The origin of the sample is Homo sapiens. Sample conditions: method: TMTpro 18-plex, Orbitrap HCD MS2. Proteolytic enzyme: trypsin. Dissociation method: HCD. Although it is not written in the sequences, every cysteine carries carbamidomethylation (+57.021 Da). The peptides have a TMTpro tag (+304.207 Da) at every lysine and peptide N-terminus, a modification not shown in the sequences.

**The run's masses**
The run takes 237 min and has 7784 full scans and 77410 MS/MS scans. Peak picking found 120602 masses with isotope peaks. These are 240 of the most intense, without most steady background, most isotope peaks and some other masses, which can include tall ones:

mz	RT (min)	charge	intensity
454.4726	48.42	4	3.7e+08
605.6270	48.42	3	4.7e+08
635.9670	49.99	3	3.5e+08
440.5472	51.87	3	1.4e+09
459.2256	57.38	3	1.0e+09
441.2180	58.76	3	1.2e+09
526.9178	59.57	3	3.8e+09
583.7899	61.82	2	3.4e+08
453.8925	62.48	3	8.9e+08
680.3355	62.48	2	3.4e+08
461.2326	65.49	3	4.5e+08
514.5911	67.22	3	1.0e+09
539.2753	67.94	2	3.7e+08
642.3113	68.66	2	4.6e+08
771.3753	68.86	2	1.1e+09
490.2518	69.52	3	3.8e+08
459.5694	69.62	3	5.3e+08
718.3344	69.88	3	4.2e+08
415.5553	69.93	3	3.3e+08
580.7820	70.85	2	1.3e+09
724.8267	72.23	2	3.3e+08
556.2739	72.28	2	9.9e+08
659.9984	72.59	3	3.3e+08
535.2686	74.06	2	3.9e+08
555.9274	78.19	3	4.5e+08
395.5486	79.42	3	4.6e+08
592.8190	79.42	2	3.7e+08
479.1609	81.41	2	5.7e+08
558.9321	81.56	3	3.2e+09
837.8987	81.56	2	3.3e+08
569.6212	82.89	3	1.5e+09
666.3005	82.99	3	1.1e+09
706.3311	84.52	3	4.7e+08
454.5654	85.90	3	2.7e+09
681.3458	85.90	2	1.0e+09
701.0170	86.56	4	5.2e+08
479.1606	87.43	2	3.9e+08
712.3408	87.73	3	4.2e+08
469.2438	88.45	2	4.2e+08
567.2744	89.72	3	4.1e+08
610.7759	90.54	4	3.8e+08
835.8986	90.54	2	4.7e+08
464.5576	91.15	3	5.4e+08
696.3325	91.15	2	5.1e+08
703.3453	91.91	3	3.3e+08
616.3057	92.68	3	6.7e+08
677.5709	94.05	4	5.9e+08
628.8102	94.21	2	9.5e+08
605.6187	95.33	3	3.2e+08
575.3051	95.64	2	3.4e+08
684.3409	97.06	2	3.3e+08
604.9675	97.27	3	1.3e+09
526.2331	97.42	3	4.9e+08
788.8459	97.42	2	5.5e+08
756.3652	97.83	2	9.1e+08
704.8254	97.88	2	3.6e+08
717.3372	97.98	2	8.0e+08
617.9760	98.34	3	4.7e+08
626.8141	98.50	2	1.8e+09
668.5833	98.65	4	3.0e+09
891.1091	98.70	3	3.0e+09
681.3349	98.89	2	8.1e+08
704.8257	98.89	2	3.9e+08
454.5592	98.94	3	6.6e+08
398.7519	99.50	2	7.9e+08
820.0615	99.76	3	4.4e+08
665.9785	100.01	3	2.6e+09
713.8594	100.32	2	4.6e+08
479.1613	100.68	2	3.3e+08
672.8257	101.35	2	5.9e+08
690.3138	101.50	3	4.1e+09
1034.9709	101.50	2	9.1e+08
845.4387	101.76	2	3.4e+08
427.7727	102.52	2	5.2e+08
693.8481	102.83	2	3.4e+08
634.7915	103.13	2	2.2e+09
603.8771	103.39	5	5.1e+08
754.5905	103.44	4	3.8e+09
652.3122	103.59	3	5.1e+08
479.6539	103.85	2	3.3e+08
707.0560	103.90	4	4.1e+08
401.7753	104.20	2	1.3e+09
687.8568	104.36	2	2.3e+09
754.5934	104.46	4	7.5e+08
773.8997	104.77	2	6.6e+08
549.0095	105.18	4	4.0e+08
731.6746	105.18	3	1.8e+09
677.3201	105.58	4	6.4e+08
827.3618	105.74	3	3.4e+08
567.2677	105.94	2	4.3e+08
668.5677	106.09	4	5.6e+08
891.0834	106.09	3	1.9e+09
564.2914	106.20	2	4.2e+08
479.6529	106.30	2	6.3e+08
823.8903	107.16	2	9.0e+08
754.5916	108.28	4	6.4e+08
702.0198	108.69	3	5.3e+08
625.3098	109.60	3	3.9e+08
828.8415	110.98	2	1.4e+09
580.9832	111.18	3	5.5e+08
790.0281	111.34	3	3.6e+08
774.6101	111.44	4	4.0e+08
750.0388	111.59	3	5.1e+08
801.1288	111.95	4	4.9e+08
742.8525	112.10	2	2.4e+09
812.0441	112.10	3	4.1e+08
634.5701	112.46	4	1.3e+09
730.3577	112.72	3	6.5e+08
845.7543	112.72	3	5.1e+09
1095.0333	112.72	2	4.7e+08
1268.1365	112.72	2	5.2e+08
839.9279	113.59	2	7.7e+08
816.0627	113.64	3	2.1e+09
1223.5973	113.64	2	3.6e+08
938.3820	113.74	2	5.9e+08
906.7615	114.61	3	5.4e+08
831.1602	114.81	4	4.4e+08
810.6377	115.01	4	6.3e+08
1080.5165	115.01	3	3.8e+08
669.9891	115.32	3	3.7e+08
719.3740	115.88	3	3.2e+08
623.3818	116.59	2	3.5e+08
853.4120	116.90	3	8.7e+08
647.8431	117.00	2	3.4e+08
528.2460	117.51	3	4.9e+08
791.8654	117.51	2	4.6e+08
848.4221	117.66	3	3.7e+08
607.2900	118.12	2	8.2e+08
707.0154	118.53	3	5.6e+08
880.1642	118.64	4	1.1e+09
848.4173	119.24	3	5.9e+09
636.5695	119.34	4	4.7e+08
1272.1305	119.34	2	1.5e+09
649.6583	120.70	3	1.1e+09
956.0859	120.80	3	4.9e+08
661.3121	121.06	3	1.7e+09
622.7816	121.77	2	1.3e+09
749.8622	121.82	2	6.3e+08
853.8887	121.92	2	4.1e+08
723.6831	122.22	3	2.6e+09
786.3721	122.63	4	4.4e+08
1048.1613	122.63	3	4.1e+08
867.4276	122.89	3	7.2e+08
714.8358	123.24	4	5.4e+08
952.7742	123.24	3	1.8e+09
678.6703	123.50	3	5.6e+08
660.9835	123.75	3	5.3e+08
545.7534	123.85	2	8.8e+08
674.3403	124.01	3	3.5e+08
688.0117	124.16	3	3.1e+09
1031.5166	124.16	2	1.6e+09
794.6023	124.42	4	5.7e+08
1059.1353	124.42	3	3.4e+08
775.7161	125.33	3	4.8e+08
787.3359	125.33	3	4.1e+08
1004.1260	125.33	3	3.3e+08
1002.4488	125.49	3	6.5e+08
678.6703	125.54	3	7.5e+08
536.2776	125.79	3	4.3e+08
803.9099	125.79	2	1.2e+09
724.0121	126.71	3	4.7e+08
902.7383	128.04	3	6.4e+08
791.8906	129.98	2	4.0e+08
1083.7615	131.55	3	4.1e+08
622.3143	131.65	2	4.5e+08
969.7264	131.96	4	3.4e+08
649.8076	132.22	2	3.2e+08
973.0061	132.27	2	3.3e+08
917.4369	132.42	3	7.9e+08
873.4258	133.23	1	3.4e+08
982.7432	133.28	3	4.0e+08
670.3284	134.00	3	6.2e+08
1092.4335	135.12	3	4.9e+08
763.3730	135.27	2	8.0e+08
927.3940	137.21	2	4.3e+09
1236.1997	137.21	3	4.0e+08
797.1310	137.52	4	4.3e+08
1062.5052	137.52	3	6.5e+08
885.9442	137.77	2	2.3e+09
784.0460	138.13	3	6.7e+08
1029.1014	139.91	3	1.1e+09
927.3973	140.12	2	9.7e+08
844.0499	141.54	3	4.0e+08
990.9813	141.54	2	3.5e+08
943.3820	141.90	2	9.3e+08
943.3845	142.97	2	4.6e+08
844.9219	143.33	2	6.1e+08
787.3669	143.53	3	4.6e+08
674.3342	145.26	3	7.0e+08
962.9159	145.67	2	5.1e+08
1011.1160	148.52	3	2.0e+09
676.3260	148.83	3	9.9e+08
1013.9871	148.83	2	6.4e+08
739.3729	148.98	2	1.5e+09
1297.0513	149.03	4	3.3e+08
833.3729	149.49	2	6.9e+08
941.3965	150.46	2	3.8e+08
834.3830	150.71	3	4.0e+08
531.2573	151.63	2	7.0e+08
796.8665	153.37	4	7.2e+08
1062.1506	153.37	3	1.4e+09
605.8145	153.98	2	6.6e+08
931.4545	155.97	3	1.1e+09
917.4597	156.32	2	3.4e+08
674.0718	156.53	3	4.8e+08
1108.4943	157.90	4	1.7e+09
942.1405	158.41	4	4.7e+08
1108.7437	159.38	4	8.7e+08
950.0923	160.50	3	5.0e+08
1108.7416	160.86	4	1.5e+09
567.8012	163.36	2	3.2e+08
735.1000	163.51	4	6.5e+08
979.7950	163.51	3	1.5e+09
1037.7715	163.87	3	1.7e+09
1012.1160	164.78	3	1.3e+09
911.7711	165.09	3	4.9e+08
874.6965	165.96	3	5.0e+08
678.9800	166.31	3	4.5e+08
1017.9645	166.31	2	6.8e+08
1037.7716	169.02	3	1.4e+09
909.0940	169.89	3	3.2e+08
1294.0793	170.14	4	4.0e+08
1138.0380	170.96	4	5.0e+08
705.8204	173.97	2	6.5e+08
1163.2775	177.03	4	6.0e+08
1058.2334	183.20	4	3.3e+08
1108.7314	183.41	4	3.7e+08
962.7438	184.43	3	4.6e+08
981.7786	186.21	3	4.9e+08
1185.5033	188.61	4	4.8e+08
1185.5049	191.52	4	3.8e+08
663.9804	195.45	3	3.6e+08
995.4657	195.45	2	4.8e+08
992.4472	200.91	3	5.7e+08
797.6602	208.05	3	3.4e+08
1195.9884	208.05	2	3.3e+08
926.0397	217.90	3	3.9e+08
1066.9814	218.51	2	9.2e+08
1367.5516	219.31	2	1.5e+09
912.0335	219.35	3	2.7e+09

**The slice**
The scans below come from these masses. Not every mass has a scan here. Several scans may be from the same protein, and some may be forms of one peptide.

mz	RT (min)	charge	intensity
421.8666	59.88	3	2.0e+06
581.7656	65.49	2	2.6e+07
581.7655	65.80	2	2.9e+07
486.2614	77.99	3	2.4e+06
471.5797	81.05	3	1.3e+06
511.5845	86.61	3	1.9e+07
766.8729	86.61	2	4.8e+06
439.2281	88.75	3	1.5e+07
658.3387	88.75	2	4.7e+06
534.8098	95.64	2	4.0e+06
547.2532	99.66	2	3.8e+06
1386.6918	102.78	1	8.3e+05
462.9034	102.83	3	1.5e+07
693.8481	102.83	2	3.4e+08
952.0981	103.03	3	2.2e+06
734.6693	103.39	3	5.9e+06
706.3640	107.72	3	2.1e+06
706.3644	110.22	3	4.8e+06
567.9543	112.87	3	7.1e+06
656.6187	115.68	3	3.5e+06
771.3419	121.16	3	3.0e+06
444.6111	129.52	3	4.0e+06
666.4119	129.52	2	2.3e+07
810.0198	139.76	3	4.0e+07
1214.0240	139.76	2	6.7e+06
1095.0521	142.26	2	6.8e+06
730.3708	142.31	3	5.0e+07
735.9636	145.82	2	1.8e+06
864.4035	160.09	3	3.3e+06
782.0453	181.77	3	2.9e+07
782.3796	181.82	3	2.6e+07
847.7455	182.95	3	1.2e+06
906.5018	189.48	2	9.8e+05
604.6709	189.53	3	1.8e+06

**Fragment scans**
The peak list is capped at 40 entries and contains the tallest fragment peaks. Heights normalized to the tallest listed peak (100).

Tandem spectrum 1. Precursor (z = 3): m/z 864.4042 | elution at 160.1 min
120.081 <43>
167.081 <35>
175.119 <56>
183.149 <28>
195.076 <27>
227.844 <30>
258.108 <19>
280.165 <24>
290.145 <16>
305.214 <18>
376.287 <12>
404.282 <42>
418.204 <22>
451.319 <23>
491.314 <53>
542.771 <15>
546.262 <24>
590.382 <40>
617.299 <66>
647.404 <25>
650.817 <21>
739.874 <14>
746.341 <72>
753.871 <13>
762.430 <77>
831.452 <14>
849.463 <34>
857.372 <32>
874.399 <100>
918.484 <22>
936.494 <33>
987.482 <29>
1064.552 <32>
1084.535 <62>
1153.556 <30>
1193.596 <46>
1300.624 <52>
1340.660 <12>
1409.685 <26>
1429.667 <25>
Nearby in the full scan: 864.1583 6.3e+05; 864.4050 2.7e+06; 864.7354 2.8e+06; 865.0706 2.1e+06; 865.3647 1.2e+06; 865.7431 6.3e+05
Best match: VSVGDSSQEFS(+79.97)PIQEAQQDR
Confidence: 0.99
Peak identities: 175.119 y1, 290.145 y2, 418.204 y3, 546.262 y4, 617.299 y5, 746.341 y6, 874.399 y7, 987.482 y8, 1084.535 y9, 542.771 y9 2+, 404.282 b1, 491.314 b2, 590.382 b3, 647.404 b4, 762.430 b5, 849.463 b6, 936.494 b7, 1064.552 b8, 1193.596 b9, 1340.660 b10, 857.372 y7-NH3, 1153.556 y10-H3PO4, 1300.624 y11-H3PO4, 650.817 y11-H3PO4 2+, 1429.667 y12-H3PO4, 831.452 b6-H2O, 918.484 b7-H2O, 1409.685 b11-H3PO4, 376.287 a1, 258.108 internal QE, 120.081 imm. F, 305.214 whole tag

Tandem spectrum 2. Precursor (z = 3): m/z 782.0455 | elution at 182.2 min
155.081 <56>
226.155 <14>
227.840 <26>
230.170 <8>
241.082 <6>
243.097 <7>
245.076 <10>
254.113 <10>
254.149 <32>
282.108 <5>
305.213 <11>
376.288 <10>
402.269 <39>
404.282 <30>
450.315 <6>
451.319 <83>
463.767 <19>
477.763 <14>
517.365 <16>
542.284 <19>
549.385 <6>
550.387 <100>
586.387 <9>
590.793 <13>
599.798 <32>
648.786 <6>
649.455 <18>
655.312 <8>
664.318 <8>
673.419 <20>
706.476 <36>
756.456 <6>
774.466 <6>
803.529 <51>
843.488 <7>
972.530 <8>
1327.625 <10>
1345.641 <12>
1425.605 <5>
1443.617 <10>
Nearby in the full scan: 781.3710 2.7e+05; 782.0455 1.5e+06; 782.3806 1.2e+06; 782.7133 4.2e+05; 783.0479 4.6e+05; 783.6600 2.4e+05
Best match: VLS(+79.97)STS(+79.97)EEDEPGVVK
Confidence: 0.55
Other possibilities: VLSS(+79.97)TS(+79.97)EEDEPGVVK (prob. 0.30); VLSST(+79.97)S(+79.97)EEDEPGVVK (prob. 0.10)
Peak identities for the first candidate: 451.319 y1, 550.387 y2, 649.455 y3, 706.476 y4, 803.529 y5, 402.269 y5 2+, 404.282 b1, 517.365 b2, 586.387 b3-H3PO4, 673.419 b4-H3PO4, 774.466 b5-H3PO4, 1443.617 b10-H3PO4, 376.288 a1, 155.081 internal PG, 245.076 internal ED, 254.149 internal PGV, 305.213 whole tag

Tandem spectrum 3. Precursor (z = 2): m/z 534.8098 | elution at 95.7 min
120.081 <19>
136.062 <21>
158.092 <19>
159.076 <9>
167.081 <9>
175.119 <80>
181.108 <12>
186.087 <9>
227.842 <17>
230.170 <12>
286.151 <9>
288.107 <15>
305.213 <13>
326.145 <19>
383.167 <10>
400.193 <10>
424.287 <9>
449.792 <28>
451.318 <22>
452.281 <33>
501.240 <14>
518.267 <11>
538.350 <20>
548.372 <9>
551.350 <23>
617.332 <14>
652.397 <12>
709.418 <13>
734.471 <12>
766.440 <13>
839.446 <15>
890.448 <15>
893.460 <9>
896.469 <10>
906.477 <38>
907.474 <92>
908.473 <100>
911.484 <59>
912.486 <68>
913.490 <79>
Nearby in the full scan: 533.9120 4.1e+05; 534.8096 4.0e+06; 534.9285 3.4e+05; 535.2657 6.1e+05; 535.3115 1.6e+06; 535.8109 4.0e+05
Best match: FVTGGQR
Confidence: 0.99
Peak identities: 175.119 y1, 518.267 y5, 617.332 y6, 452.281 b1, 551.350 b2, 652.397 b3, 709.418 b4, 766.440 b5, 158.092 y1-NH3, 286.151 y2-NH3, 400.193 y4-NH3, 501.240 y5-NH3, 424.287 a1, 120.081 imm. F, 305.213 whole tag

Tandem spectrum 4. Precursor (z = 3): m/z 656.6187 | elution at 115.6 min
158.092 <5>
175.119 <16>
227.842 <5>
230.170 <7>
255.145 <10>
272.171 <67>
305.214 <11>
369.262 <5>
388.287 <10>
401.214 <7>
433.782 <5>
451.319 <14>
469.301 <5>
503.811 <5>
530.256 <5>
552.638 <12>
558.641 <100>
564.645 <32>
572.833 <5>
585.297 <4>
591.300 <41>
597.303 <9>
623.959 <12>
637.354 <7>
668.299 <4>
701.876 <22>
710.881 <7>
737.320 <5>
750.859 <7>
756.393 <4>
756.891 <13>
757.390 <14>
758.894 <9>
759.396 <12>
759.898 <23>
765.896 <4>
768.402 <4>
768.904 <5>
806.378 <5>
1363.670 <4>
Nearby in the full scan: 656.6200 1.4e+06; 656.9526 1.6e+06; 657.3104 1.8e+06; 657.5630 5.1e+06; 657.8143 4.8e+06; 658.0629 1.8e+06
Best match: KEAS(+79.97)S(+79.97)S(+79.97)EEPR
Confidence: 0.99
Peak identities: 175.119 y1, 272.171 y2, 401.214 y3, 530.256 y4, 369.262 b1 2+, 433.782 b2 2+, 469.301 b3 2+, 158.092 y1-NH3, 255.145 y2-NH3, 503.811 b4-H3PO4 2+, 623.959 precursor-H3PO4 3+, 305.214 whole tag

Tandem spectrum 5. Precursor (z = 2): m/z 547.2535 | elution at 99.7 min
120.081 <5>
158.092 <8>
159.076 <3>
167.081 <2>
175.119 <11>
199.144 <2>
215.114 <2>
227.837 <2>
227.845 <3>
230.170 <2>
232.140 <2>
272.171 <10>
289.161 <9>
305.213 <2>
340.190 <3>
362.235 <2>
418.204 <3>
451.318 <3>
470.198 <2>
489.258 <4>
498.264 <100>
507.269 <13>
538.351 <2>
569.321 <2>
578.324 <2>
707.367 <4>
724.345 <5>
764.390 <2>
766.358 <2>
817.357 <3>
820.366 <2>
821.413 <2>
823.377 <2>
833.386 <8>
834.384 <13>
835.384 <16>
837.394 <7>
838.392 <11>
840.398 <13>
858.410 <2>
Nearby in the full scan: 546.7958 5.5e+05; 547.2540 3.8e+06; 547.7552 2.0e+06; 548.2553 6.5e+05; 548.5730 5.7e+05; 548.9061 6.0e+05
Best match: GFS(+79.97)EGGR
Confidence: 0.99
Peak identities: 175.119 y1, 232.140 y2, 289.161 y3, 418.204 y4, 362.235 b1, 158.092 y1-NH3, 215.114 y2-NH3, 578.324 b3-H3PO4, 707.367 b4-H3PO4, 764.390 b5-H3PO4, 821.413 b6-H3PO4, 498.264 precursor-H3PO4 2+, 120.081 imm. F, 305.213 whole tag

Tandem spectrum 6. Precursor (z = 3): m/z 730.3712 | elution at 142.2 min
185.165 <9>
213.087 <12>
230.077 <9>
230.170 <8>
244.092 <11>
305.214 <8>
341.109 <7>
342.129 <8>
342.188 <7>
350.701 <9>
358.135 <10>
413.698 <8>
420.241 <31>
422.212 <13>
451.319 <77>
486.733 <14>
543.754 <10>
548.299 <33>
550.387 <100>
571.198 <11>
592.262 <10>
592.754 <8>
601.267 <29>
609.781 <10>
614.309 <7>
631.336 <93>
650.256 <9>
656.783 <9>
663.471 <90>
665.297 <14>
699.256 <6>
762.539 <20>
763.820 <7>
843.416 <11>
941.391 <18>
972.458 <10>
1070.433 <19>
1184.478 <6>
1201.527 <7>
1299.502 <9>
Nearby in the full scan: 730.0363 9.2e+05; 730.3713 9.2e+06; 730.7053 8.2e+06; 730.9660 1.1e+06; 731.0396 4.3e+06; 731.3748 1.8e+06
Best match: DQT(+79.97)PDENDQVIVK
Confidence: 0.99
Peak identities: 451.319 y1, 550.387 y2, 663.471 y3, 762.539 y4, 420.241 b1, 548.299 b2, 941.391 b5, 1070.433 b6, 1184.478 b7, 1299.502 b8, 631.336 b3-H3PO4, 843.416 b5-H3PO4, 972.458 b6-H3PO4, 1201.527 b8-H3PO4, 213.087 internal PD, 230.077 internal ND, 244.092 internal EN, 342.129 internal PDE, 358.135 internal NDQ, 571.198 internal PDEND, 699.256 internal PDENDQ, 305.214 whole tag

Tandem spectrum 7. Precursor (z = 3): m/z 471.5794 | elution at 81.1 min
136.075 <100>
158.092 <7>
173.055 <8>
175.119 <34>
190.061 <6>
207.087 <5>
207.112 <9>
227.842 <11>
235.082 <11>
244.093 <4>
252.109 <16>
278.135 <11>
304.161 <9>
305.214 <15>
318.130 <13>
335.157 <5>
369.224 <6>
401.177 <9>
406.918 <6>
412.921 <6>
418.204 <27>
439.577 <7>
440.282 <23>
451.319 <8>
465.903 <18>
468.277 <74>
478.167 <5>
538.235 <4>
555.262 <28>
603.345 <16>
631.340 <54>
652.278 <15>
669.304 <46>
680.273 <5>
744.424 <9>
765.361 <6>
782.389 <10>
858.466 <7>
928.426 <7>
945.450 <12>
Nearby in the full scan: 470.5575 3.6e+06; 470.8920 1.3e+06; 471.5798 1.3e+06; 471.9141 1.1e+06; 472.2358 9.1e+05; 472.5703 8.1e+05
Best match: YYINHNER
Confidence: 0.99
Peak identities: 175.119 y1, 304.161 y2, 418.204 y3, 555.262 y4, 278.135 y4 2+, 669.304 y5, 335.157 y5 2+, 782.389 y6, 945.450 y7, 468.277 b1, 631.340 b2, 744.424 b3, 858.466 b4, 158.092 y1-NH3, 401.177 y3-NH3, 538.235 y4-NH3, 652.278 y5-NH3, 765.361 y6-NH3, 928.426 y7-NH3, 440.282 a1, 603.345 a2, 465.903 precursor-NH3 3+, 244.093 internal NE, 252.109 internal NH, 136.075 imm. Y, 305.214 whole tag

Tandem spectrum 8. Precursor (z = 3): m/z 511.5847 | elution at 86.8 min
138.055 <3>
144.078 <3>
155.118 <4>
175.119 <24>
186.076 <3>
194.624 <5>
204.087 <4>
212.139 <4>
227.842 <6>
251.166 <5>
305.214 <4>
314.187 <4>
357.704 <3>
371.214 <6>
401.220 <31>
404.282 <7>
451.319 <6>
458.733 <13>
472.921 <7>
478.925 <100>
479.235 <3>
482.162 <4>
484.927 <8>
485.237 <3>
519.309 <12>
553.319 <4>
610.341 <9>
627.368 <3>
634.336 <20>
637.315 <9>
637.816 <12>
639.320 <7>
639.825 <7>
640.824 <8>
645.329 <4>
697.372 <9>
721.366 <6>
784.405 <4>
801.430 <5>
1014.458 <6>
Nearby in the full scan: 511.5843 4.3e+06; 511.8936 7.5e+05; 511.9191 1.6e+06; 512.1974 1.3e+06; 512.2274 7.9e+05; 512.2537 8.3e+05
Best match: VDDSSGS(+79.97)IGRR
Confidence: 0.85
Other possibilities: VDDSS(+79.97)GSIGRR (prob. 0.15)
Peak identities for the first candidate: 175.119 y1, 194.624 y3 2+, 251.166 y4 2+, 404.282 b1, 519.309 b2, 634.336 b3, 721.366 b4, 371.214 y3-NH3, 627.368 y6-H3PO4, 314.187 y6-H3PO4 2+, 357.704 y7-H3PO4 2+, 801.430 y8-H3PO4, 401.220 y8-H3PO4 2+, 458.733 y9-H3PO4 2+, 478.925 precursor-H3PO4 3+, 305.214 whole tag

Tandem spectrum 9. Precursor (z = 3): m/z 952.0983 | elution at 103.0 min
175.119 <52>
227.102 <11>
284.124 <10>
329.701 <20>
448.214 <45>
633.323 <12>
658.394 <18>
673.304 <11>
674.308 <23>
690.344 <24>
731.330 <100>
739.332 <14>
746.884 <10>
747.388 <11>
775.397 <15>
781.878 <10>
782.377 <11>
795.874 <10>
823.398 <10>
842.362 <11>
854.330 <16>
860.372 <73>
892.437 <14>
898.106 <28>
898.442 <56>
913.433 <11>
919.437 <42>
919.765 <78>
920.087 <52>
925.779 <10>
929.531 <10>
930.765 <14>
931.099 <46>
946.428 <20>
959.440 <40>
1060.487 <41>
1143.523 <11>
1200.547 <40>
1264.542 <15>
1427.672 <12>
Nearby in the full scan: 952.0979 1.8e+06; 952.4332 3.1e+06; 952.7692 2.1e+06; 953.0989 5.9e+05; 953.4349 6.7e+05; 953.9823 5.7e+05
Best match: RNT(+79.97)STSSSASGGLGM(+15.99)TVEGPEGSER
Confidence: 0.70
Other possibilities: RNTSTS(+79.97)SSASGGLGM(+15.99)TVEGPEGSER (prob. 0.05); RNTS(+79.97)TSSSASGGLGM(+15.99)TVEGPEGSER (prob. 0.05); RNTSTSS(+79.97)SASGGLGM(+15.99)TVEGPEGSER (prob. 0.05); another sequence or form (prob. 0.15)
Peak identities for the first candidate: 175.119 y1, 448.214 y4, 674.308 y6, 731.330 y7, 860.372 y8, 959.440 y9, 1060.487 y10, 1264.542 y12, 739.332 b12 2+, 795.874 b13 2+, 842.362 y8-H2O, 1143.523 y11-CH4SO, 1200.547 y12-CH4SO, 1427.672 y15-CH4SO, 658.394 b3-H3PO4, 329.701 b3-H3PO4 2+, 633.323 b10-H3PO4 2+, 673.304 b10-H2O 2+, 690.344 b12-H3PO4 2+, 746.884 b13-H3PO4 2+, 775.397 b14-H3PO4 2+, 919.437 precursor-H3PO4 3+, 930.765 precursor-CH4SO 3+, 946.428 precursor-NH3 3+, 227.102 internal PE, 284.124 internal EGP, 747.388 b13-H3PO4 2+ iso1, 919.765 precursor-H3PO4 3+ iso1

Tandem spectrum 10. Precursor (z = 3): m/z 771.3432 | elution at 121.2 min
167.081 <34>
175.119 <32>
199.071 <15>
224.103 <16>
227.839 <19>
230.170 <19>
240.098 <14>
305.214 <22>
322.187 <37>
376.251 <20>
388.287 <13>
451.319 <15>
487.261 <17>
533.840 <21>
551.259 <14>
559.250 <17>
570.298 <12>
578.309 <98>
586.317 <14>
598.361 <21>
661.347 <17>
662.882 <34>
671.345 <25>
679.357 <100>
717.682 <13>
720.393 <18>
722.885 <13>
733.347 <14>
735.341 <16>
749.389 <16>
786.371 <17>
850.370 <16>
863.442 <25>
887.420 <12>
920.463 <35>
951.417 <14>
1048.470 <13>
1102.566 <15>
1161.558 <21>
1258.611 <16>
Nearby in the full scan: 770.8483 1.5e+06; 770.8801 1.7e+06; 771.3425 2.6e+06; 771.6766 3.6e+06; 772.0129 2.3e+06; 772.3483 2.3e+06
Best match: ASDTPSGLS(+79.97)PTDTM(+15.99)GTAM(+15.99)R
Confidence: 0.75
Other possibilities: ASDTPSGLSPTDT(+79.97)M(+15.99)GTAM(+15.99)R (prob. 0.05); another sequence or form (prob. 0.20)
Peak identities for the first candidate: 175.119 y1, 551.259 y5, 376.251 b1, 578.309 b3, 679.357 b4, 863.442 b6, 920.463 b7, 487.261 y5-CH4SO, 735.341 y7-CH4SO, 850.370 y8-CH4SO, 951.417 y9-CH4SO, 1048.470 y10-CH4SO, 661.347 b4-H2O, 1102.566 b9-H3PO4, 305.214 whole tag

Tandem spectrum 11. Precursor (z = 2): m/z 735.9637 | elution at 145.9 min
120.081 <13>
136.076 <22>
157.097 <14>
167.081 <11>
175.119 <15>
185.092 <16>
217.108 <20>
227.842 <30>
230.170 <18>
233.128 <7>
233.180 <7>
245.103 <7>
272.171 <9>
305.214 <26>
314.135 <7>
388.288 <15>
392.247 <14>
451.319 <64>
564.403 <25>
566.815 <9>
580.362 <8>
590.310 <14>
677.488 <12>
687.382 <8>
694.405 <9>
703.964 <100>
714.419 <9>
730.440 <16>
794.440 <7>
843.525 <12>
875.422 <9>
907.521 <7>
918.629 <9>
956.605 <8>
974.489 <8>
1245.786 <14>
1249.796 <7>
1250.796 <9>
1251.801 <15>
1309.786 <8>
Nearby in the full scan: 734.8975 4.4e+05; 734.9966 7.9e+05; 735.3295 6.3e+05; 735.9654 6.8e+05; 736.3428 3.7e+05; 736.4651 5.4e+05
Best match: M(+15.99)TLQLIK
Confidence: 0.55
Other possibilities: M(+15.99)TQLILK (prob. 0.45)
Peak identities for the first candidate: 451.319 y1, 564.403 y2, 677.488 y3, 918.629 y5, 794.440 b4, 907.521 b5, 730.440 b4-CH4SO, 843.525 b5-CH4SO, 956.605 b6-CH4SO, 703.964 precursor-CH4SO 2+, 305.214 whole tag

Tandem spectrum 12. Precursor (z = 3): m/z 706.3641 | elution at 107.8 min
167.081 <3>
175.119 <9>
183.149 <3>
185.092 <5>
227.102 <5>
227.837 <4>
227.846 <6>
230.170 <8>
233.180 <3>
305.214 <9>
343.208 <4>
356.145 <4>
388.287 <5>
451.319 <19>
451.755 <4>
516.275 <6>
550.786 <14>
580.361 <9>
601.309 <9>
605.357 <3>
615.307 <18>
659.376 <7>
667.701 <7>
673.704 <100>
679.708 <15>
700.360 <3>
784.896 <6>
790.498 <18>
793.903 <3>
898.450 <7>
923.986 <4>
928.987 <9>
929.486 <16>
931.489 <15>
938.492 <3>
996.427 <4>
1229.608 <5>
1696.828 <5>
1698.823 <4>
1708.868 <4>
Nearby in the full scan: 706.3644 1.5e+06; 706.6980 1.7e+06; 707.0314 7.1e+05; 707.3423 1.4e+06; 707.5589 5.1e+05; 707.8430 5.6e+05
Best match: SQRPEES(+79.97)EPLEK
Confidence: 0.99
Peak identities: 451.319 y1, 580.361 y2, 790.498 y4, 451.755 b5 2+, 516.275 b6 2+, 659.376 b3-NH3, 550.786 b7-H3PO4 2+, 1229.608 b8-H3PO4, 615.307 b8-H3PO4 2+, 784.896 b11-H3PO4 2+, 673.704 precursor-H3PO4 3+, 700.360 precursor-H2O 3+, 227.102 internal PE, 356.145 internal PEE, 305.214 whole tag

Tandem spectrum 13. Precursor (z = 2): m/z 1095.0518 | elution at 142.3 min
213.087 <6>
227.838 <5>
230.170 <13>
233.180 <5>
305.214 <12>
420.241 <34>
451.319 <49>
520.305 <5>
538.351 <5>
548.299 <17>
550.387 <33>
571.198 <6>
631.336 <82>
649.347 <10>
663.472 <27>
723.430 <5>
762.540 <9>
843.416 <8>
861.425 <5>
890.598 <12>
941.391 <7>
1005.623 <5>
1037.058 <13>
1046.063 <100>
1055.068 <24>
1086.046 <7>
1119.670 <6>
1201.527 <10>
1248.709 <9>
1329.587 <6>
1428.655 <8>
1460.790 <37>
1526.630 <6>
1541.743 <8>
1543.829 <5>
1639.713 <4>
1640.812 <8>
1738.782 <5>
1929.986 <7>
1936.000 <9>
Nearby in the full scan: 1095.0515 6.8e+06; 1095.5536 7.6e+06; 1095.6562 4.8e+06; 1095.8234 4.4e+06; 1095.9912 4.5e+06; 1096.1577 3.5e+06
Same neutral mass as scan 6, in a different charge state and at about the same time. Shared peaks include scan 6's b1, b2, b5, y1, y2, y3 and y4.
Best match: DQT(+79.97)PDENDQVIVK
Confidence: 0.99
Peak identities: 451.319 y1, 550.387 y2, 663.472 y3, 762.540 y4, 890.598 y5, 1005.623 y6, 1119.670 y7, 1248.709 y8, 1460.790 y10, 420.241 b1, 548.299 b2, 941.391 b5, 1526.630 b10, 1639.713 b11, 1738.782 b12, 1543.829 y11-H3PO4, 631.336 b3-H3PO4, 843.416 b5-H3PO4, 1201.527 b8-H3PO4, 1329.587 b9-H3PO4, 1428.655 b10-H3PO4, 1541.743 b11-H3PO4, 1640.812 b12-H3PO4, 520.305 a2, 1046.063 precursor-H3PO4 2+, 1086.046 precursor-H2O 2+, 213.087 internal PD, 571.198 internal PDEND, 305.214 whole tag

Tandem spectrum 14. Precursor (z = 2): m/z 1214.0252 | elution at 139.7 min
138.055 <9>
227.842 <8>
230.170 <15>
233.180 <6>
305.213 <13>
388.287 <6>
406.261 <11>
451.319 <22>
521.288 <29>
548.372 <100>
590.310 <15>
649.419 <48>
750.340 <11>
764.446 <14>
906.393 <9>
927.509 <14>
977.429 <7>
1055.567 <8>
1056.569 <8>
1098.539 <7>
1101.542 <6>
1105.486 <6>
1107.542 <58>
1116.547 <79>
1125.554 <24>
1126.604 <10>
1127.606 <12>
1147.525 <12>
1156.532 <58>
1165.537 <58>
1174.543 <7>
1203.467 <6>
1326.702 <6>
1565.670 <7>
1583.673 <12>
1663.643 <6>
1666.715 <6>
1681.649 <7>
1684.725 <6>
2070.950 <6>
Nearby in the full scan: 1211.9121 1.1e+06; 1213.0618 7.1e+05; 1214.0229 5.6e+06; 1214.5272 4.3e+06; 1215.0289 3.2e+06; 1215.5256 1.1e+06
Best match: TDS(+79.97)CSS(+79.97)AQAQYDTPK
Confidence: 0.50
Other possibilities: TDS(+79.97)CS(+79.97)SAQAQYDTPK (prob. 0.40); TDSCS(+79.97)S(+79.97)AQAQYDTPK (prob. 0.05)
Peak identities for the first candidate: 451.319 y1, 548.372 y2, 649.419 y3, 764.446 y4, 927.509 y5, 1055.567 y6, 1126.604 y7, 406.261 b1, 521.288 b2, 590.310 b3-H3PO4, 750.340 b4-H3PO4, 1203.467 b8-H3PO4, 305.213 whole tag, 1056.569 y6 iso1, 1127.606 y7 iso1

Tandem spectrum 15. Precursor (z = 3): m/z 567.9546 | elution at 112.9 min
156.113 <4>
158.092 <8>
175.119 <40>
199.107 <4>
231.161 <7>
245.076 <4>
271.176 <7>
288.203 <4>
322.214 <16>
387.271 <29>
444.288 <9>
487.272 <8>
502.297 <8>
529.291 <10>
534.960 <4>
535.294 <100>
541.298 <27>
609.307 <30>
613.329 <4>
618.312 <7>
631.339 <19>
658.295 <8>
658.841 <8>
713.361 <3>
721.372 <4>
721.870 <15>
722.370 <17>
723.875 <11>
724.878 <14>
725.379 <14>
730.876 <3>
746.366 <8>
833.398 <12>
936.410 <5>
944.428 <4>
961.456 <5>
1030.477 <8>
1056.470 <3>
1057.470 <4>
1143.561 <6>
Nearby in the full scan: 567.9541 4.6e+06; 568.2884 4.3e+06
Best match: RLS(+79.97)QSDEDVIR
Confidence: 0.99
Peak identities: 175.119 y1, 288.203 y2, 387.271 y3, 502.297 y4, 631.339 y5, 746.366 y6, 833.398 y7, 961.456 y8, 231.161 b1 2+, 658.295 b8 2+, 158.092 y1-NH3, 271.176 y2-NH3, 613.329 y5-H2O, 944.428 y8-NH3, 1030.477 y9-H3PO4, 1143.561 y10-H3PO4, 322.214 b3-H3PO4 2+, 487.272 b6-H3PO4 2+, 609.307 b8-H3PO4 2+, 658.841 b9-H3PO4 2+, 535.294 precursor-H3PO4 3+, 245.076 internal DE

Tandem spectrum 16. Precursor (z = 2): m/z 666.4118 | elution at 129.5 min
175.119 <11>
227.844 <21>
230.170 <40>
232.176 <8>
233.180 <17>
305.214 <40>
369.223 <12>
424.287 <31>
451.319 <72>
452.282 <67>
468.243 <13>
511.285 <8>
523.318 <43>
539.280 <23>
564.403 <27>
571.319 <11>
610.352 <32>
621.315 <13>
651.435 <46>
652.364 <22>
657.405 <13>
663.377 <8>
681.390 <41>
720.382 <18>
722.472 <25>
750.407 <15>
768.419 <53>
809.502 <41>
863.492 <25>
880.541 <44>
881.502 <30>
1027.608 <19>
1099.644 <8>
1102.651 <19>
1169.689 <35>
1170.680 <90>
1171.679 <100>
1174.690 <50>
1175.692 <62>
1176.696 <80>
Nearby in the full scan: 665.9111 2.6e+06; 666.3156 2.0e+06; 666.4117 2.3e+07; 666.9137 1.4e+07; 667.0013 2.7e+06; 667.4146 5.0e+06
Best match: FASASIK
Confidence: 0.80
Other possibilities: FASASLK (prob. 0.20)
Peak identities for the first candidate: 451.319 y1, 564.403 y2, 651.435 y3, 722.472 y4, 809.502 y5, 880.541 y6, 452.282 b1, 523.318 b2, 610.352 b3, 681.390 b4, 768.419 b5, 881.502 b6, 663.377 b4-H2O, 750.407 b5-H2O, 863.492 b6-H2O, 424.287 a1, 657.405 precursor-H2O 2+, 305.214 whole tag

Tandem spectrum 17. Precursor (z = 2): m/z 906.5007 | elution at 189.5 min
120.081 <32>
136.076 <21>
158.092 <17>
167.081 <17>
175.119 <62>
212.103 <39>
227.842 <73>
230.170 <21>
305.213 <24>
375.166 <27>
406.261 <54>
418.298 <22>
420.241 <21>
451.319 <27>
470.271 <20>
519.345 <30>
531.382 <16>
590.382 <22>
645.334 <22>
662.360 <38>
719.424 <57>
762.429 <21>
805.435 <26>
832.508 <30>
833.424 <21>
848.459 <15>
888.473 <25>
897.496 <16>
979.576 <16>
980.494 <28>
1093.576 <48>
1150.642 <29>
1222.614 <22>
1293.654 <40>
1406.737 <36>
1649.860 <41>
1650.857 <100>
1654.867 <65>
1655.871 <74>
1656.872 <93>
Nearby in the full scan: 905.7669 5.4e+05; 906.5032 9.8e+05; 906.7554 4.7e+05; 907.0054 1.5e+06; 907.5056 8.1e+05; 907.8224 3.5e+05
Best match: TIAEIFGNPNYLR
Confidence: 0.99
Peak identities: 175.119 y1, 662.360 y5, 833.424 y7, 980.494 y8, 1093.576 y9, 1222.614 y10, 1293.654 y11, 1406.737 y12, 406.261 b1, 519.345 b2, 590.382 b3, 719.424 b4, 832.508 b5, 979.576 b6, 1150.642 b8, 158.092 y1-NH3, 645.334 y5-NH3, 897.496 precursor-H2O 2+, 212.103 internal NP, 375.166 internal PNY, 120.081 imm. F, 136.076 imm. Y, 305.213 whole tag

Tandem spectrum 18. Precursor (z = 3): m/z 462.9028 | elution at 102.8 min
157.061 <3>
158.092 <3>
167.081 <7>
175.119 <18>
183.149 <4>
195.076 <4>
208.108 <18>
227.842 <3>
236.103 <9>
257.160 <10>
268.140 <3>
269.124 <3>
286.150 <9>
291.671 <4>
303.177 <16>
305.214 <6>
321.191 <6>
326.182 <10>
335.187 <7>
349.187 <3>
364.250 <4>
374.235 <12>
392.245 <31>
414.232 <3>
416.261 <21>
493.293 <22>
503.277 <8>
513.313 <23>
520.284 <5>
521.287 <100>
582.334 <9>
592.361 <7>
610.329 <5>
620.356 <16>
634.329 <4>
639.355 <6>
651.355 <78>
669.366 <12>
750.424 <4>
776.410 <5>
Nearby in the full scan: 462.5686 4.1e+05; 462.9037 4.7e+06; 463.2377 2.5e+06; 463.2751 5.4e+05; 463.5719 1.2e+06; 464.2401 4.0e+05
Best match: SEVSS(+79.97)PIQR
Confidence: 0.98
Peak identities: 175.119 y1, 303.177 y2, 416.261 y3, 513.313 y4, 257.160 y4 2+, 392.245 b1, 521.287 b2, 620.356 b3, 158.092 y1-NH3, 286.150 y2-NH3, 582.334 y5-H3PO4, 291.671 y5-H3PO4 2+, 669.366 y6-H3PO4, 335.187 y6-H3PO4 2+, 503.277 b2-H2O, 776.410 b5-H3PO4, 364.250 a1, 493.293 a2, 592.361 a3, 305.214 whole tag

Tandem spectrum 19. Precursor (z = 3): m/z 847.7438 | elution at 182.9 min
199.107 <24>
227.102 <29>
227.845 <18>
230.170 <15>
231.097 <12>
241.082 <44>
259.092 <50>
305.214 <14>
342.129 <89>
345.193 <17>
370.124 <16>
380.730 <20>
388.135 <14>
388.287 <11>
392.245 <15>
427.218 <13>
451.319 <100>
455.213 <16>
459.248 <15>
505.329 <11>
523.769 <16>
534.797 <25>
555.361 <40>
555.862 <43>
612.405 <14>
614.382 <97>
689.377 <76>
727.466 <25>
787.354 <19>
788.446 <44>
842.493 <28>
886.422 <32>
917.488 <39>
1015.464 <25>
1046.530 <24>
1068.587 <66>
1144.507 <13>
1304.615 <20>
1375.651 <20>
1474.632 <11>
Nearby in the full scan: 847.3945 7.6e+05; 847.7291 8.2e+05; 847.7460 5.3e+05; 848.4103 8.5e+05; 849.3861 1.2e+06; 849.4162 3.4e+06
Best match: SLS(+79.97)DVEEEEAPEDLYK
Confidence: 0.99
Peak identities: 451.319 y1, 614.382 y2, 727.466 y3, 842.493 y4, 1068.587 y6, 534.797 y6 2+, 392.245 b1, 505.329 b2, 787.354 b4, 886.422 b5, 1015.464 b6, 1144.507 b7, 689.377 b4-H3PO4, 788.446 b5-H3PO4, 917.488 b6-H3PO4, 1046.530 b7-H3PO4, 1304.615 b9-H3PO4, 1375.651 b10-H3PO4, 199.107 internal PE-CO, 227.102 internal PE, 231.097 internal EE-CO, 241.082 internal EE-H2O, 259.092 internal EE, 342.129 internal PED, 370.124 internal EEE-H2O, 388.135 internal EEE, 455.213 internal PEDL, 305.214 whole tag

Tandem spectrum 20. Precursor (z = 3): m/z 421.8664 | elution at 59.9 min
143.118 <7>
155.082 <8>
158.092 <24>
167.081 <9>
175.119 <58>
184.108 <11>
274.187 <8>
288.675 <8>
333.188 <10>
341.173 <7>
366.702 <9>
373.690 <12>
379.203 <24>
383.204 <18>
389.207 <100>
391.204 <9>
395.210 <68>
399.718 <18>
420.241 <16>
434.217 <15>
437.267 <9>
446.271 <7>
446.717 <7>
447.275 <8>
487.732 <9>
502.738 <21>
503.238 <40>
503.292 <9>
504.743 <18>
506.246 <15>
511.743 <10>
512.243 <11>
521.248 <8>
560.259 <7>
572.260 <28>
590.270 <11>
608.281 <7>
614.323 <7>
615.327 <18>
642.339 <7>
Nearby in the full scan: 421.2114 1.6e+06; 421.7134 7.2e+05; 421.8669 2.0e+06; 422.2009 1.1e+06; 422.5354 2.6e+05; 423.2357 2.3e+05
Best match: DRS(+79.97)SCVR
Confidence: 0.80
Other possibilities: DRSS(+79.97)CVR (prob. 0.15)
Peak identities for the first candidate: 175.119 y1, 274.187 y2, 434.217 y3, 521.248 y4, 420.241 b1, 288.675 b2 2+, 158.092 y1-NH3, 503.238 y4-H2O, 590.270 y5-H3PO4, 373.690 y6-H3PO4 2+, 366.702 b4-H3PO4 2+, 446.717 b5-H3PO4 2+, 389.207 precursor-H3PO4 3+

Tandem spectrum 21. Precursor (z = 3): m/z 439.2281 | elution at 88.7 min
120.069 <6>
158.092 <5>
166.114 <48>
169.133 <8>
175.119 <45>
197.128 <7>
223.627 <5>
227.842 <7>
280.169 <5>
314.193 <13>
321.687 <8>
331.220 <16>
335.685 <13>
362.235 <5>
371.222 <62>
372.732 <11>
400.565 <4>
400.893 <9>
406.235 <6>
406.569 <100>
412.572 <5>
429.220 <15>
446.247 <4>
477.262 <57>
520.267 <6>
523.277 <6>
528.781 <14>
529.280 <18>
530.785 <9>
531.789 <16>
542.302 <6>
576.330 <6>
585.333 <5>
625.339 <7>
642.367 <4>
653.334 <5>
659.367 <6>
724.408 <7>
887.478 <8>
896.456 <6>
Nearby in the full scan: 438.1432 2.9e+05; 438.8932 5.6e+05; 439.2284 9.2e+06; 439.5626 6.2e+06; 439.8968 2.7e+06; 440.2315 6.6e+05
Best match: GDVT(+79.97)IDRR
Confidence: 0.99
Peak identities: 175.119 y1, 331.220 y2, 166.114 y2 2+, 446.247 y3, 223.627 y3 2+, 280.169 y4 2+, 362.235 b1, 477.262 b2, 576.330 b3, 158.092 y1-NH3, 314.193 y2-NH3, 429.220 y3-NH3, 542.302 y4-NH3, 642.367 y5-H3PO4, 321.687 y5-H3PO4 2+, 371.222 y6-H3PO4 2+, 659.367 b4-H3PO4, 887.478 b6-H3PO4, 406.569 precursor-H3PO4 3+

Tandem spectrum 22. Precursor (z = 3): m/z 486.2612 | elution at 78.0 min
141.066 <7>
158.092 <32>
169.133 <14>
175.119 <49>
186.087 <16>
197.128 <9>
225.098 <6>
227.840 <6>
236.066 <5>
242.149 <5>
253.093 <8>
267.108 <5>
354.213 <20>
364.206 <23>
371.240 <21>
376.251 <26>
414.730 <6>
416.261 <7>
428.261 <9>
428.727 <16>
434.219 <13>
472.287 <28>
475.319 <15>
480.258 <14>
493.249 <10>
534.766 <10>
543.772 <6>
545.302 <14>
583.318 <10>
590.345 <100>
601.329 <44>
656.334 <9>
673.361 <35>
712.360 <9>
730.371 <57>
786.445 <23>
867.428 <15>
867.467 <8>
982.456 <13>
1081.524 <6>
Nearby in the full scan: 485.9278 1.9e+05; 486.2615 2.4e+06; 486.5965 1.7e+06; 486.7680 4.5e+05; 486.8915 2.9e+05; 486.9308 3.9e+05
Best match: AVDHEETPVR
Confidence: 0.99
Peak identities: 175.119 y1, 371.240 y3, 472.287 y4, 601.329 y5, 730.371 y6, 867.428 y7, 434.219 y7 2+, 982.456 y8, 1081.524 y9, 376.251 b1, 475.319 b2, 590.345 b3, 364.206 b4 2+, 428.727 b5 2+, 493.249 b6 2+, 543.772 b7 2+, 158.092 y1-NH3, 354.213 y3-NH3, 583.318 y5-H2O, 712.360 y6-H2O, 534.766 b7-H2O 2+, 480.258 precursor-H2O 3+, 169.133 internal PV-CO, 197.128 internal PV, 225.098 internal DH-CO, 253.093 internal DH, 267.108 internal HE

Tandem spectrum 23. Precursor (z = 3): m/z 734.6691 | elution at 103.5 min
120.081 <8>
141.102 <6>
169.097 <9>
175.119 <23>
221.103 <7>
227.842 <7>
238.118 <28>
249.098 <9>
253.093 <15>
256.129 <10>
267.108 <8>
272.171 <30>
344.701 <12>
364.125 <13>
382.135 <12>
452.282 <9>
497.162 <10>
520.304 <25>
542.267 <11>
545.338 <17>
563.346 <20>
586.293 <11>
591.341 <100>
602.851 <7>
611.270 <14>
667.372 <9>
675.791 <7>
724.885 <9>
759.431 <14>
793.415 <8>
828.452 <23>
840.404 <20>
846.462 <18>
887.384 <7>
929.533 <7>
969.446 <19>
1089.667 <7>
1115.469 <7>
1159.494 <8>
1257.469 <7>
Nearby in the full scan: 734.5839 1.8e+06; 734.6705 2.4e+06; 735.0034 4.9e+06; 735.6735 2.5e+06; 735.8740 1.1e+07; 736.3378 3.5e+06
Best match: SAGAPASVSGQDADGSTS(+79.97)PR
Confidence: 0.60
Other possibilities: SAGAPASVSGQDADGS(+79.97)TSPR (prob. 0.20); SAGAPASVSGQDADGST(+79.97)SPR (prob. 0.05)
Peak identities for the first candidate: 175.119 y1, 272.171 y2, 1257.469 y12, 520.304 b3, 591.341 b4, 759.431 b6, 846.462 b7, 586.293 y6-H3PO4, 887.384 y9-H3PO4, 1159.494 y12-H3PO4, 828.452 b7-H2O, 563.346 a4, 141.102 internal AP-CO, 169.097 internal AP, 238.118 internal PAS-H2O, 256.129 internal PAS

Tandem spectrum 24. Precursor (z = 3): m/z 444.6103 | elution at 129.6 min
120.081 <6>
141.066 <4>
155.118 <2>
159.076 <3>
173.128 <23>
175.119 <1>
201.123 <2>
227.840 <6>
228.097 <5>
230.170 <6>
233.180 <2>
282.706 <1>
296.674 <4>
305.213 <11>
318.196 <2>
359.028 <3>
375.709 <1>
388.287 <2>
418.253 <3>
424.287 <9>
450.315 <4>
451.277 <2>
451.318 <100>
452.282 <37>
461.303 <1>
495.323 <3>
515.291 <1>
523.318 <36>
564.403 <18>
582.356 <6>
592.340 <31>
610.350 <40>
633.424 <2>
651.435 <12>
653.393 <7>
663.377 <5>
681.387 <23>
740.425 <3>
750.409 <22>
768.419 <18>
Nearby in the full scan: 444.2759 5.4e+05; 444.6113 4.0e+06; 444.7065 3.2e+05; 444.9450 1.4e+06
Best match: FASASIK
Confidence: 0.80
Other possibilities: FASASLK (prob. 0.20)
Peak identities for the first candidate: 451.318 y1, 564.403 y2, 282.706 y2 2+, 651.435 y3, 452.282 b1, 523.318 b2, 610.350 b3, 681.387 b4, 768.419 b5, 633.424 y3-H2O, 592.340 b3-H2O, 663.377 b4-H2O, 750.409 b5-H2O, 424.287 a1, 495.323 a2, 582.356 a3, 653.393 a4, 740.425 a5, 141.066 internal AS-H2O, 159.076 internal AS, 173.128 internal SI-CO, 201.123 internal SI, 120.081 imm. F, 305.213 whole tag

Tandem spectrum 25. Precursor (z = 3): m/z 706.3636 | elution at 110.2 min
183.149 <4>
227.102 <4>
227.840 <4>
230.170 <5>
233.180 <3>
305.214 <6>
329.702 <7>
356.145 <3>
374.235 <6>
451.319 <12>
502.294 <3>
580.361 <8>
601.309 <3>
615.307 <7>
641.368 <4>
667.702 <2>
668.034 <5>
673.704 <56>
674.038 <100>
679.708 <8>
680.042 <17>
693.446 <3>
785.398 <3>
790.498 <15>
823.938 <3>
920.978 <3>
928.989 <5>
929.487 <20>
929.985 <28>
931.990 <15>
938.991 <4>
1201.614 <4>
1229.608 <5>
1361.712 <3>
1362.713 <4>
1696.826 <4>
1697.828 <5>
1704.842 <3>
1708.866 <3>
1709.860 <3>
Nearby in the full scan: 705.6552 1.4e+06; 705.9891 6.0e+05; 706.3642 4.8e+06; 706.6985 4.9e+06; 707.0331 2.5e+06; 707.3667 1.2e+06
The same precursor as scan 12, but 2 min later. A modification may sit on another residue here, which would move the fragments between the two sites. Shared peaks include that scan's y1, y2 and y4.
Best match: S(+79.97)QRPEESEPLEK
Confidence: 0.99
Peak identities: 451.319 y1, 580.361 y2, 693.446 y3, 790.498 y4, 1361.712 y9, 502.294 b2-H3PO4, 329.702 b3-H3PO4 2+, 1229.608 b8-H3PO4, 615.307 b8-H3PO4 2+, 673.704 precursor-H3PO4 3+, 356.145 internal PEE, 305.214 whole tag, 674.038 precursor-H3PO4 3+ iso1, 1362.713 y9 iso1

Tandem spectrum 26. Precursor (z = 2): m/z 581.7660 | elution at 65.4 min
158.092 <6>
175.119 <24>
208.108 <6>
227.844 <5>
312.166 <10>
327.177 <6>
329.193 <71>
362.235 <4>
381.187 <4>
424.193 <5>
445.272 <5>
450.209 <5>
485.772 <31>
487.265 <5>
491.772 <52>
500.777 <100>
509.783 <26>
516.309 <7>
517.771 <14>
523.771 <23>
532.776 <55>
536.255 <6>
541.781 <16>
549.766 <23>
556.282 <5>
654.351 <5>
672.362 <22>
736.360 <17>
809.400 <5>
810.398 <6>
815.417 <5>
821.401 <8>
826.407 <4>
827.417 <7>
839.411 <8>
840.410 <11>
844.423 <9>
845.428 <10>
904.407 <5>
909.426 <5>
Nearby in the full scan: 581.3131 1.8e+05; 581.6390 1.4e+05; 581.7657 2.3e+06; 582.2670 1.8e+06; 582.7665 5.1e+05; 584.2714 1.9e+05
Best match: GM(+15.99)ASS(+79.97)PGR
Confidence: 0.90
Other possibilities: GM(+15.99)AS(+79.97)SPGR (prob. 0.10)
Peak identities for the first candidate: 175.119 y1, 329.193 y3, 362.235 b1, 158.092 y1-NH3, 312.166 y3-NH3, 556.282 y6-H3PO4, 445.272 b2-CH4SO, 516.309 b3-CH4SO, 736.360 b5-H3PO4, 532.776 precursor-H3PO4 2+, 549.766 precursor-CH4SO 2+

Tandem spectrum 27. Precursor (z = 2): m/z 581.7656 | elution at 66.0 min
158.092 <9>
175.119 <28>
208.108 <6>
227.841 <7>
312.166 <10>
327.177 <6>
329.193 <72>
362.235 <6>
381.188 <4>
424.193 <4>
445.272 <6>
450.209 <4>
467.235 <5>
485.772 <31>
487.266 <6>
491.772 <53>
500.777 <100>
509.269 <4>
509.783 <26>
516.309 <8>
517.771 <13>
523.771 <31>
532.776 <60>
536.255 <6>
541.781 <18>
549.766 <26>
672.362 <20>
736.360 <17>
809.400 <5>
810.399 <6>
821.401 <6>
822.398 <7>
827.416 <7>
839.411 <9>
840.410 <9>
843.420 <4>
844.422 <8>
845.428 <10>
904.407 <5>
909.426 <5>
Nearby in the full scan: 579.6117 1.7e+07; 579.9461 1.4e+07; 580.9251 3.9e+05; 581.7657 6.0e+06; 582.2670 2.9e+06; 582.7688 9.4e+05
The same precursor as scan 26. Recurring here: scan 26's b1, y1 and y3.
Best match: GM(+15.99)ASS(+79.97)PGR
Confidence: 0.85
Other possibilities: GM(+15.99)AS(+79.97)SPGR (prob. 0.10)
Peak identities for the first candidate: 175.119 y1, 329.193 y3, 362.235 b1, 509.269 b2, 158.092 y1-NH3, 312.166 y3-NH3, 445.272 b2-CH4SO, 516.309 b3-CH4SO, 736.360 b5-H3PO4, 532.776 precursor-H3PO4 2+, 549.766 precursor-CH4SO 2+

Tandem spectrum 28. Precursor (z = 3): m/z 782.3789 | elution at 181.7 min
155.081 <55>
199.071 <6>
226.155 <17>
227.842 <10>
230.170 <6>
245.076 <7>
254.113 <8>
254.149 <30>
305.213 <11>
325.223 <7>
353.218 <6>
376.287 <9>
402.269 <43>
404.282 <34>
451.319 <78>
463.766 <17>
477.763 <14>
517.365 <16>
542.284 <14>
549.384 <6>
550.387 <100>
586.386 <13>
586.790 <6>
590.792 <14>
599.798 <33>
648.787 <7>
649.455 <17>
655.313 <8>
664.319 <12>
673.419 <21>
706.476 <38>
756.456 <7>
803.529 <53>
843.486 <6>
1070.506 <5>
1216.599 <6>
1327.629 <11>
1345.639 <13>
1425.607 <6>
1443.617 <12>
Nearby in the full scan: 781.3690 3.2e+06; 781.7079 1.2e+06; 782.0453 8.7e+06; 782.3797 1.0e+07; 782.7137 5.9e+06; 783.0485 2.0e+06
Best match: VLS(+79.97)STS(+79.97)EEDEPGVVK picked at isotope +1
Confidence: 0.50
Other possibilities: VLS(+79.97)ST(+79.97)SEEDEPGVVK picked at isotope +1 (prob. 0.20); VLSS(+79.97)TS(+79.97)EEDEPGVVK picked at isotope +1 (prob. 0.15); VLSS(+79.97)T(+79.97)SEEDEPGVVK picked at isotope +1 (prob. 0.05)
Peak identities for the first candidate: 451.319 y1, 550.387 y2, 649.455 y3, 706.476 y4, 803.529 y5, 402.269 y5 2+, 404.282 b1, 517.365 b2, 586.386 b3-H3PO4, 673.419 b4-H3PO4, 1070.506 b7-H3PO4, 1443.617 b10-H3PO4, 376.287 a1, 155.081 internal PG, 245.076 internal ED, 254.149 internal PGV, 353.218 internal PGVV, 305.213 whole tag

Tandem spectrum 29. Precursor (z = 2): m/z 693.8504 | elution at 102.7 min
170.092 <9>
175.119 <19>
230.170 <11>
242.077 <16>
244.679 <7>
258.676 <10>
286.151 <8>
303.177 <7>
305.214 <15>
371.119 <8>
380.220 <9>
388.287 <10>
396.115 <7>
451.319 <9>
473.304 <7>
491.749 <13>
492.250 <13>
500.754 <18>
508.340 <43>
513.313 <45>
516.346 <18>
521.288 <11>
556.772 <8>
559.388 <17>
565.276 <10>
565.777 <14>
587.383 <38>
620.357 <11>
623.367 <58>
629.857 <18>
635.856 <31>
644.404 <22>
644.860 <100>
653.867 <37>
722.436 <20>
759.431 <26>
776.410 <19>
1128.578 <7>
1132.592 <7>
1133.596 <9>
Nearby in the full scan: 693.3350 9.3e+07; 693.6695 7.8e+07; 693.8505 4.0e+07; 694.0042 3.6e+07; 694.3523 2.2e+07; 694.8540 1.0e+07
Same neutral mass as scan 18, in a different charge state and at about the same time. Recurring here: that scan's b2, b3, y1, y2 and y4.
Best match: SEVSS(+79.97)PIQR
Confidence: 0.85
Other possibilities: SEVS(+79.97)SPIQR (prob. 0.15)
Peak identities for the first candidate: 175.119 y1, 303.177 y2, 513.313 y4, 521.288 b2, 620.357 b3, 286.151 y2-NH3, 776.410 b5-H3PO4, 644.860 precursor-H3PO4 2+, 305.214 whole tag

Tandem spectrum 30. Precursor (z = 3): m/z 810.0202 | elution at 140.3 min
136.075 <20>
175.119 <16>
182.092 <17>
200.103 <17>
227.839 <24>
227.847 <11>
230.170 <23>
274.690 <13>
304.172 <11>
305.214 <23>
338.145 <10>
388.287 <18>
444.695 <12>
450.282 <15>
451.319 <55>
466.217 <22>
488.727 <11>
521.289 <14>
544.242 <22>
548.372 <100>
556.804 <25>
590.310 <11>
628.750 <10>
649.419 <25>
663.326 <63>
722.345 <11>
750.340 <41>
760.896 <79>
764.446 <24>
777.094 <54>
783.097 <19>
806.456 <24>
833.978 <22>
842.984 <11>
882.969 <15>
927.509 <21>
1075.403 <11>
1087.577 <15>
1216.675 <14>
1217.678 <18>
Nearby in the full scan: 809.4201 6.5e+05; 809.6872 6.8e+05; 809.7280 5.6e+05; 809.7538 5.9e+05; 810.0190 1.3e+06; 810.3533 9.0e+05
Best match: TDS(+79.97)CSS(+79.97)AQAQYDTPK picked at isotope +1
Confidence: 0.55
Other possibilities: TDS(+79.97)CS(+79.97)SAQAQYDTPK picked at isotope +1 (prob. 0.25); TDSCS(+79.97)S(+79.97)AQAQYDTPK picked at isotope +1 (prob. 0.15)
Peak identities for the first candidate: 451.319 y1, 548.372 y2, 274.690 y2 2+, 649.419 y3, 764.446 y4, 927.509 y5, 521.289 b2, 590.310 b3-H3PO4, 750.340 b4-H3PO4, 1075.403 b7-H3PO4, 136.075 imm. Y, 305.214 whole tag

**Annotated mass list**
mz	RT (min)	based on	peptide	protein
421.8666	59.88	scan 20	DRS(+79.97)SCVR (site uncertain)	NKTR
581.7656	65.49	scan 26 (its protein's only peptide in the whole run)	GM(+15.99)ASS(+79.97)PGR (site uncertain)	CBX2 (rests on one peptide)
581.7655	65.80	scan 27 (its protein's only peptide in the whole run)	GM(+15.99)ASS(+79.97)PGR (site uncertain)	CBX2 (rests on one peptide)
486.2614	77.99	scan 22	AVDHEETPVR	DCBLD2
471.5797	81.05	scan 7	YYINHNER	PLEKHA5
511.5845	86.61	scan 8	VDDSSGS(+79.97)IGRR (site uncertain)	GARS1
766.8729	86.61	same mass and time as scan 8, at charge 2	VDDSSGS(+79.97)IGRR (site uncertain)	GARS1
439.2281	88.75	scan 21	GDVT(+79.97)IDRR	PLEKHA5
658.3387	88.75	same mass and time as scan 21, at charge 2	GDVT(+79.97)IDRR	PLEKHA5
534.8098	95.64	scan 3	FVTGGQR	WDR26
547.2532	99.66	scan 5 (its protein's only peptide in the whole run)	GFS(+79.97)EGGR	ARLN (rests on one peptide)
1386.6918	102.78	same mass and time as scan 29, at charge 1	SEVSS(+79.97)PIQR (site uncertain)	PLEKHA5
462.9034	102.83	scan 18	SEVSS(+79.97)PIQR	PLEKHA5
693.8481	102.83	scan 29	SEVSS(+79.97)PIQR (site uncertain)	PLEKHA5
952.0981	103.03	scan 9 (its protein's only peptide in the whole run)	RNT(+79.97)STSSSASGGLGM(+15.99)TVEGPEGSER (site uncertain)	EEIG1 (rests on one peptide)
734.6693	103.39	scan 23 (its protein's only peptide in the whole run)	SAGAPASVSGQDADGSTS(+79.97)PR (site uncertain)	MATK (rests on one peptide)
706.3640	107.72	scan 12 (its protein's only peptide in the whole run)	SQRPEES(+79.97)EPLEK	NT5DC1 (rests on one peptide)
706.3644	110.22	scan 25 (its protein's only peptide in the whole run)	S(+79.97)QRPEESEPLEK	NT5DC1 (rests on one peptide)
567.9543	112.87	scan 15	RLS(+79.97)QSDEDVIR	WDR26
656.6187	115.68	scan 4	KEAS(+79.97)S(+79.97)S(+79.97)EEPR	NKTR
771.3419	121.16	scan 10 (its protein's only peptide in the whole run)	ASDTPSGLS(+79.97)PTDTM(+15.99)GTAM(+15.99)R (site uncertain)	RPAP1 (rests on one peptide)
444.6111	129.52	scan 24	FASASIK (I or L uncertain)	IGF2BP1 (or a close relative)
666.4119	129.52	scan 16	FASASIK (I or L uncertain)	IGF2BP1 (or a close relative)
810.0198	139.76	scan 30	TDS(+79.97)CSS(+79.97)AQAQYDTPK picked at isotope +1 (site uncertain)	DCBLD2
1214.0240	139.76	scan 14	TDS(+79.97)CSS(+79.97)AQAQYDTPK (site uncertain)	DCBLD2
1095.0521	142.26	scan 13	DQT(+79.97)PDENDQVIVK	IGF2BP1
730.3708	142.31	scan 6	DQT(+79.97)PDENDQVIVK	IGF2BP1
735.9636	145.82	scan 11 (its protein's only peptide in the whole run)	M(+15.99)TLQLIK (uncertain)	PPAN, if the peptide is right (rests on one peptide)
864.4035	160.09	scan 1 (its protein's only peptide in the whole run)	VSVGDSSQEFS(+79.97)PIQEAQQDR	RUSC2 (rests on one peptide)
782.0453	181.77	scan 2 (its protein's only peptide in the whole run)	VLS(+79.97)STS(+79.97)EEDEPGVVK (site uncertain)	NCOA7 (rests on one peptide)
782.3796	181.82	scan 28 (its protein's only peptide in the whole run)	VLS(+79.97)STS(+79.97)EEDEPGVVK picked at isotope +1 (site uncertain)	NCOA7 (rests on one peptide)
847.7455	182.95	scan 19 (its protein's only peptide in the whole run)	SLS(+79.97)DVEEEEAPEDLYK	KDR (rests on one peptide)
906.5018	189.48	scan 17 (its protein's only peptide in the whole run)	TIAEIFGNPNYLR	PSMD5 (rests on one peptide)
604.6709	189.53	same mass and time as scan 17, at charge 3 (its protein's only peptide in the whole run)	TIAEIFGNPNYLR	PSMD5 (rests on one peptide)

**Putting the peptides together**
- Scans 3 and 15: 2 peptides of WD repeat-containing protein 26 (WDR26, Q9H7D7). These scans cover residues 119-129 and 461-467 of its 661 residues.
- Scans 4 and 20: 2 peptides of NK-tumor recognition protein (NKTR, P30414). These scans cover residues 240-249 and 790-796 of its 1462 residues.
- Scans 6, 13, 16 and 24: 2 peptides of Insulin-like growth factor 2 mRNA-binding protein 1 (IGF2BP1, Q9NZI8). These scans cover residues 434-440 and 526-538 of its 577 residues. 1 of the peptides could also come from a close relative.
- Scans 7, 18, 21 and 29: 3 peptides of Pleckstrin homology domain-containing family A member 5 (PLEKHA5, Q9HAU0). These scans cover residues 73-80 and 564-580 of its 1116 residues.
- Scans 14, 22 and 30: 2 peptides of Discoidin, CUB and LCCL domain-containing protein 2 (DCBLD2, Q96PD2). These scans cover residues 587-596 and 722-736 of its 775 residues.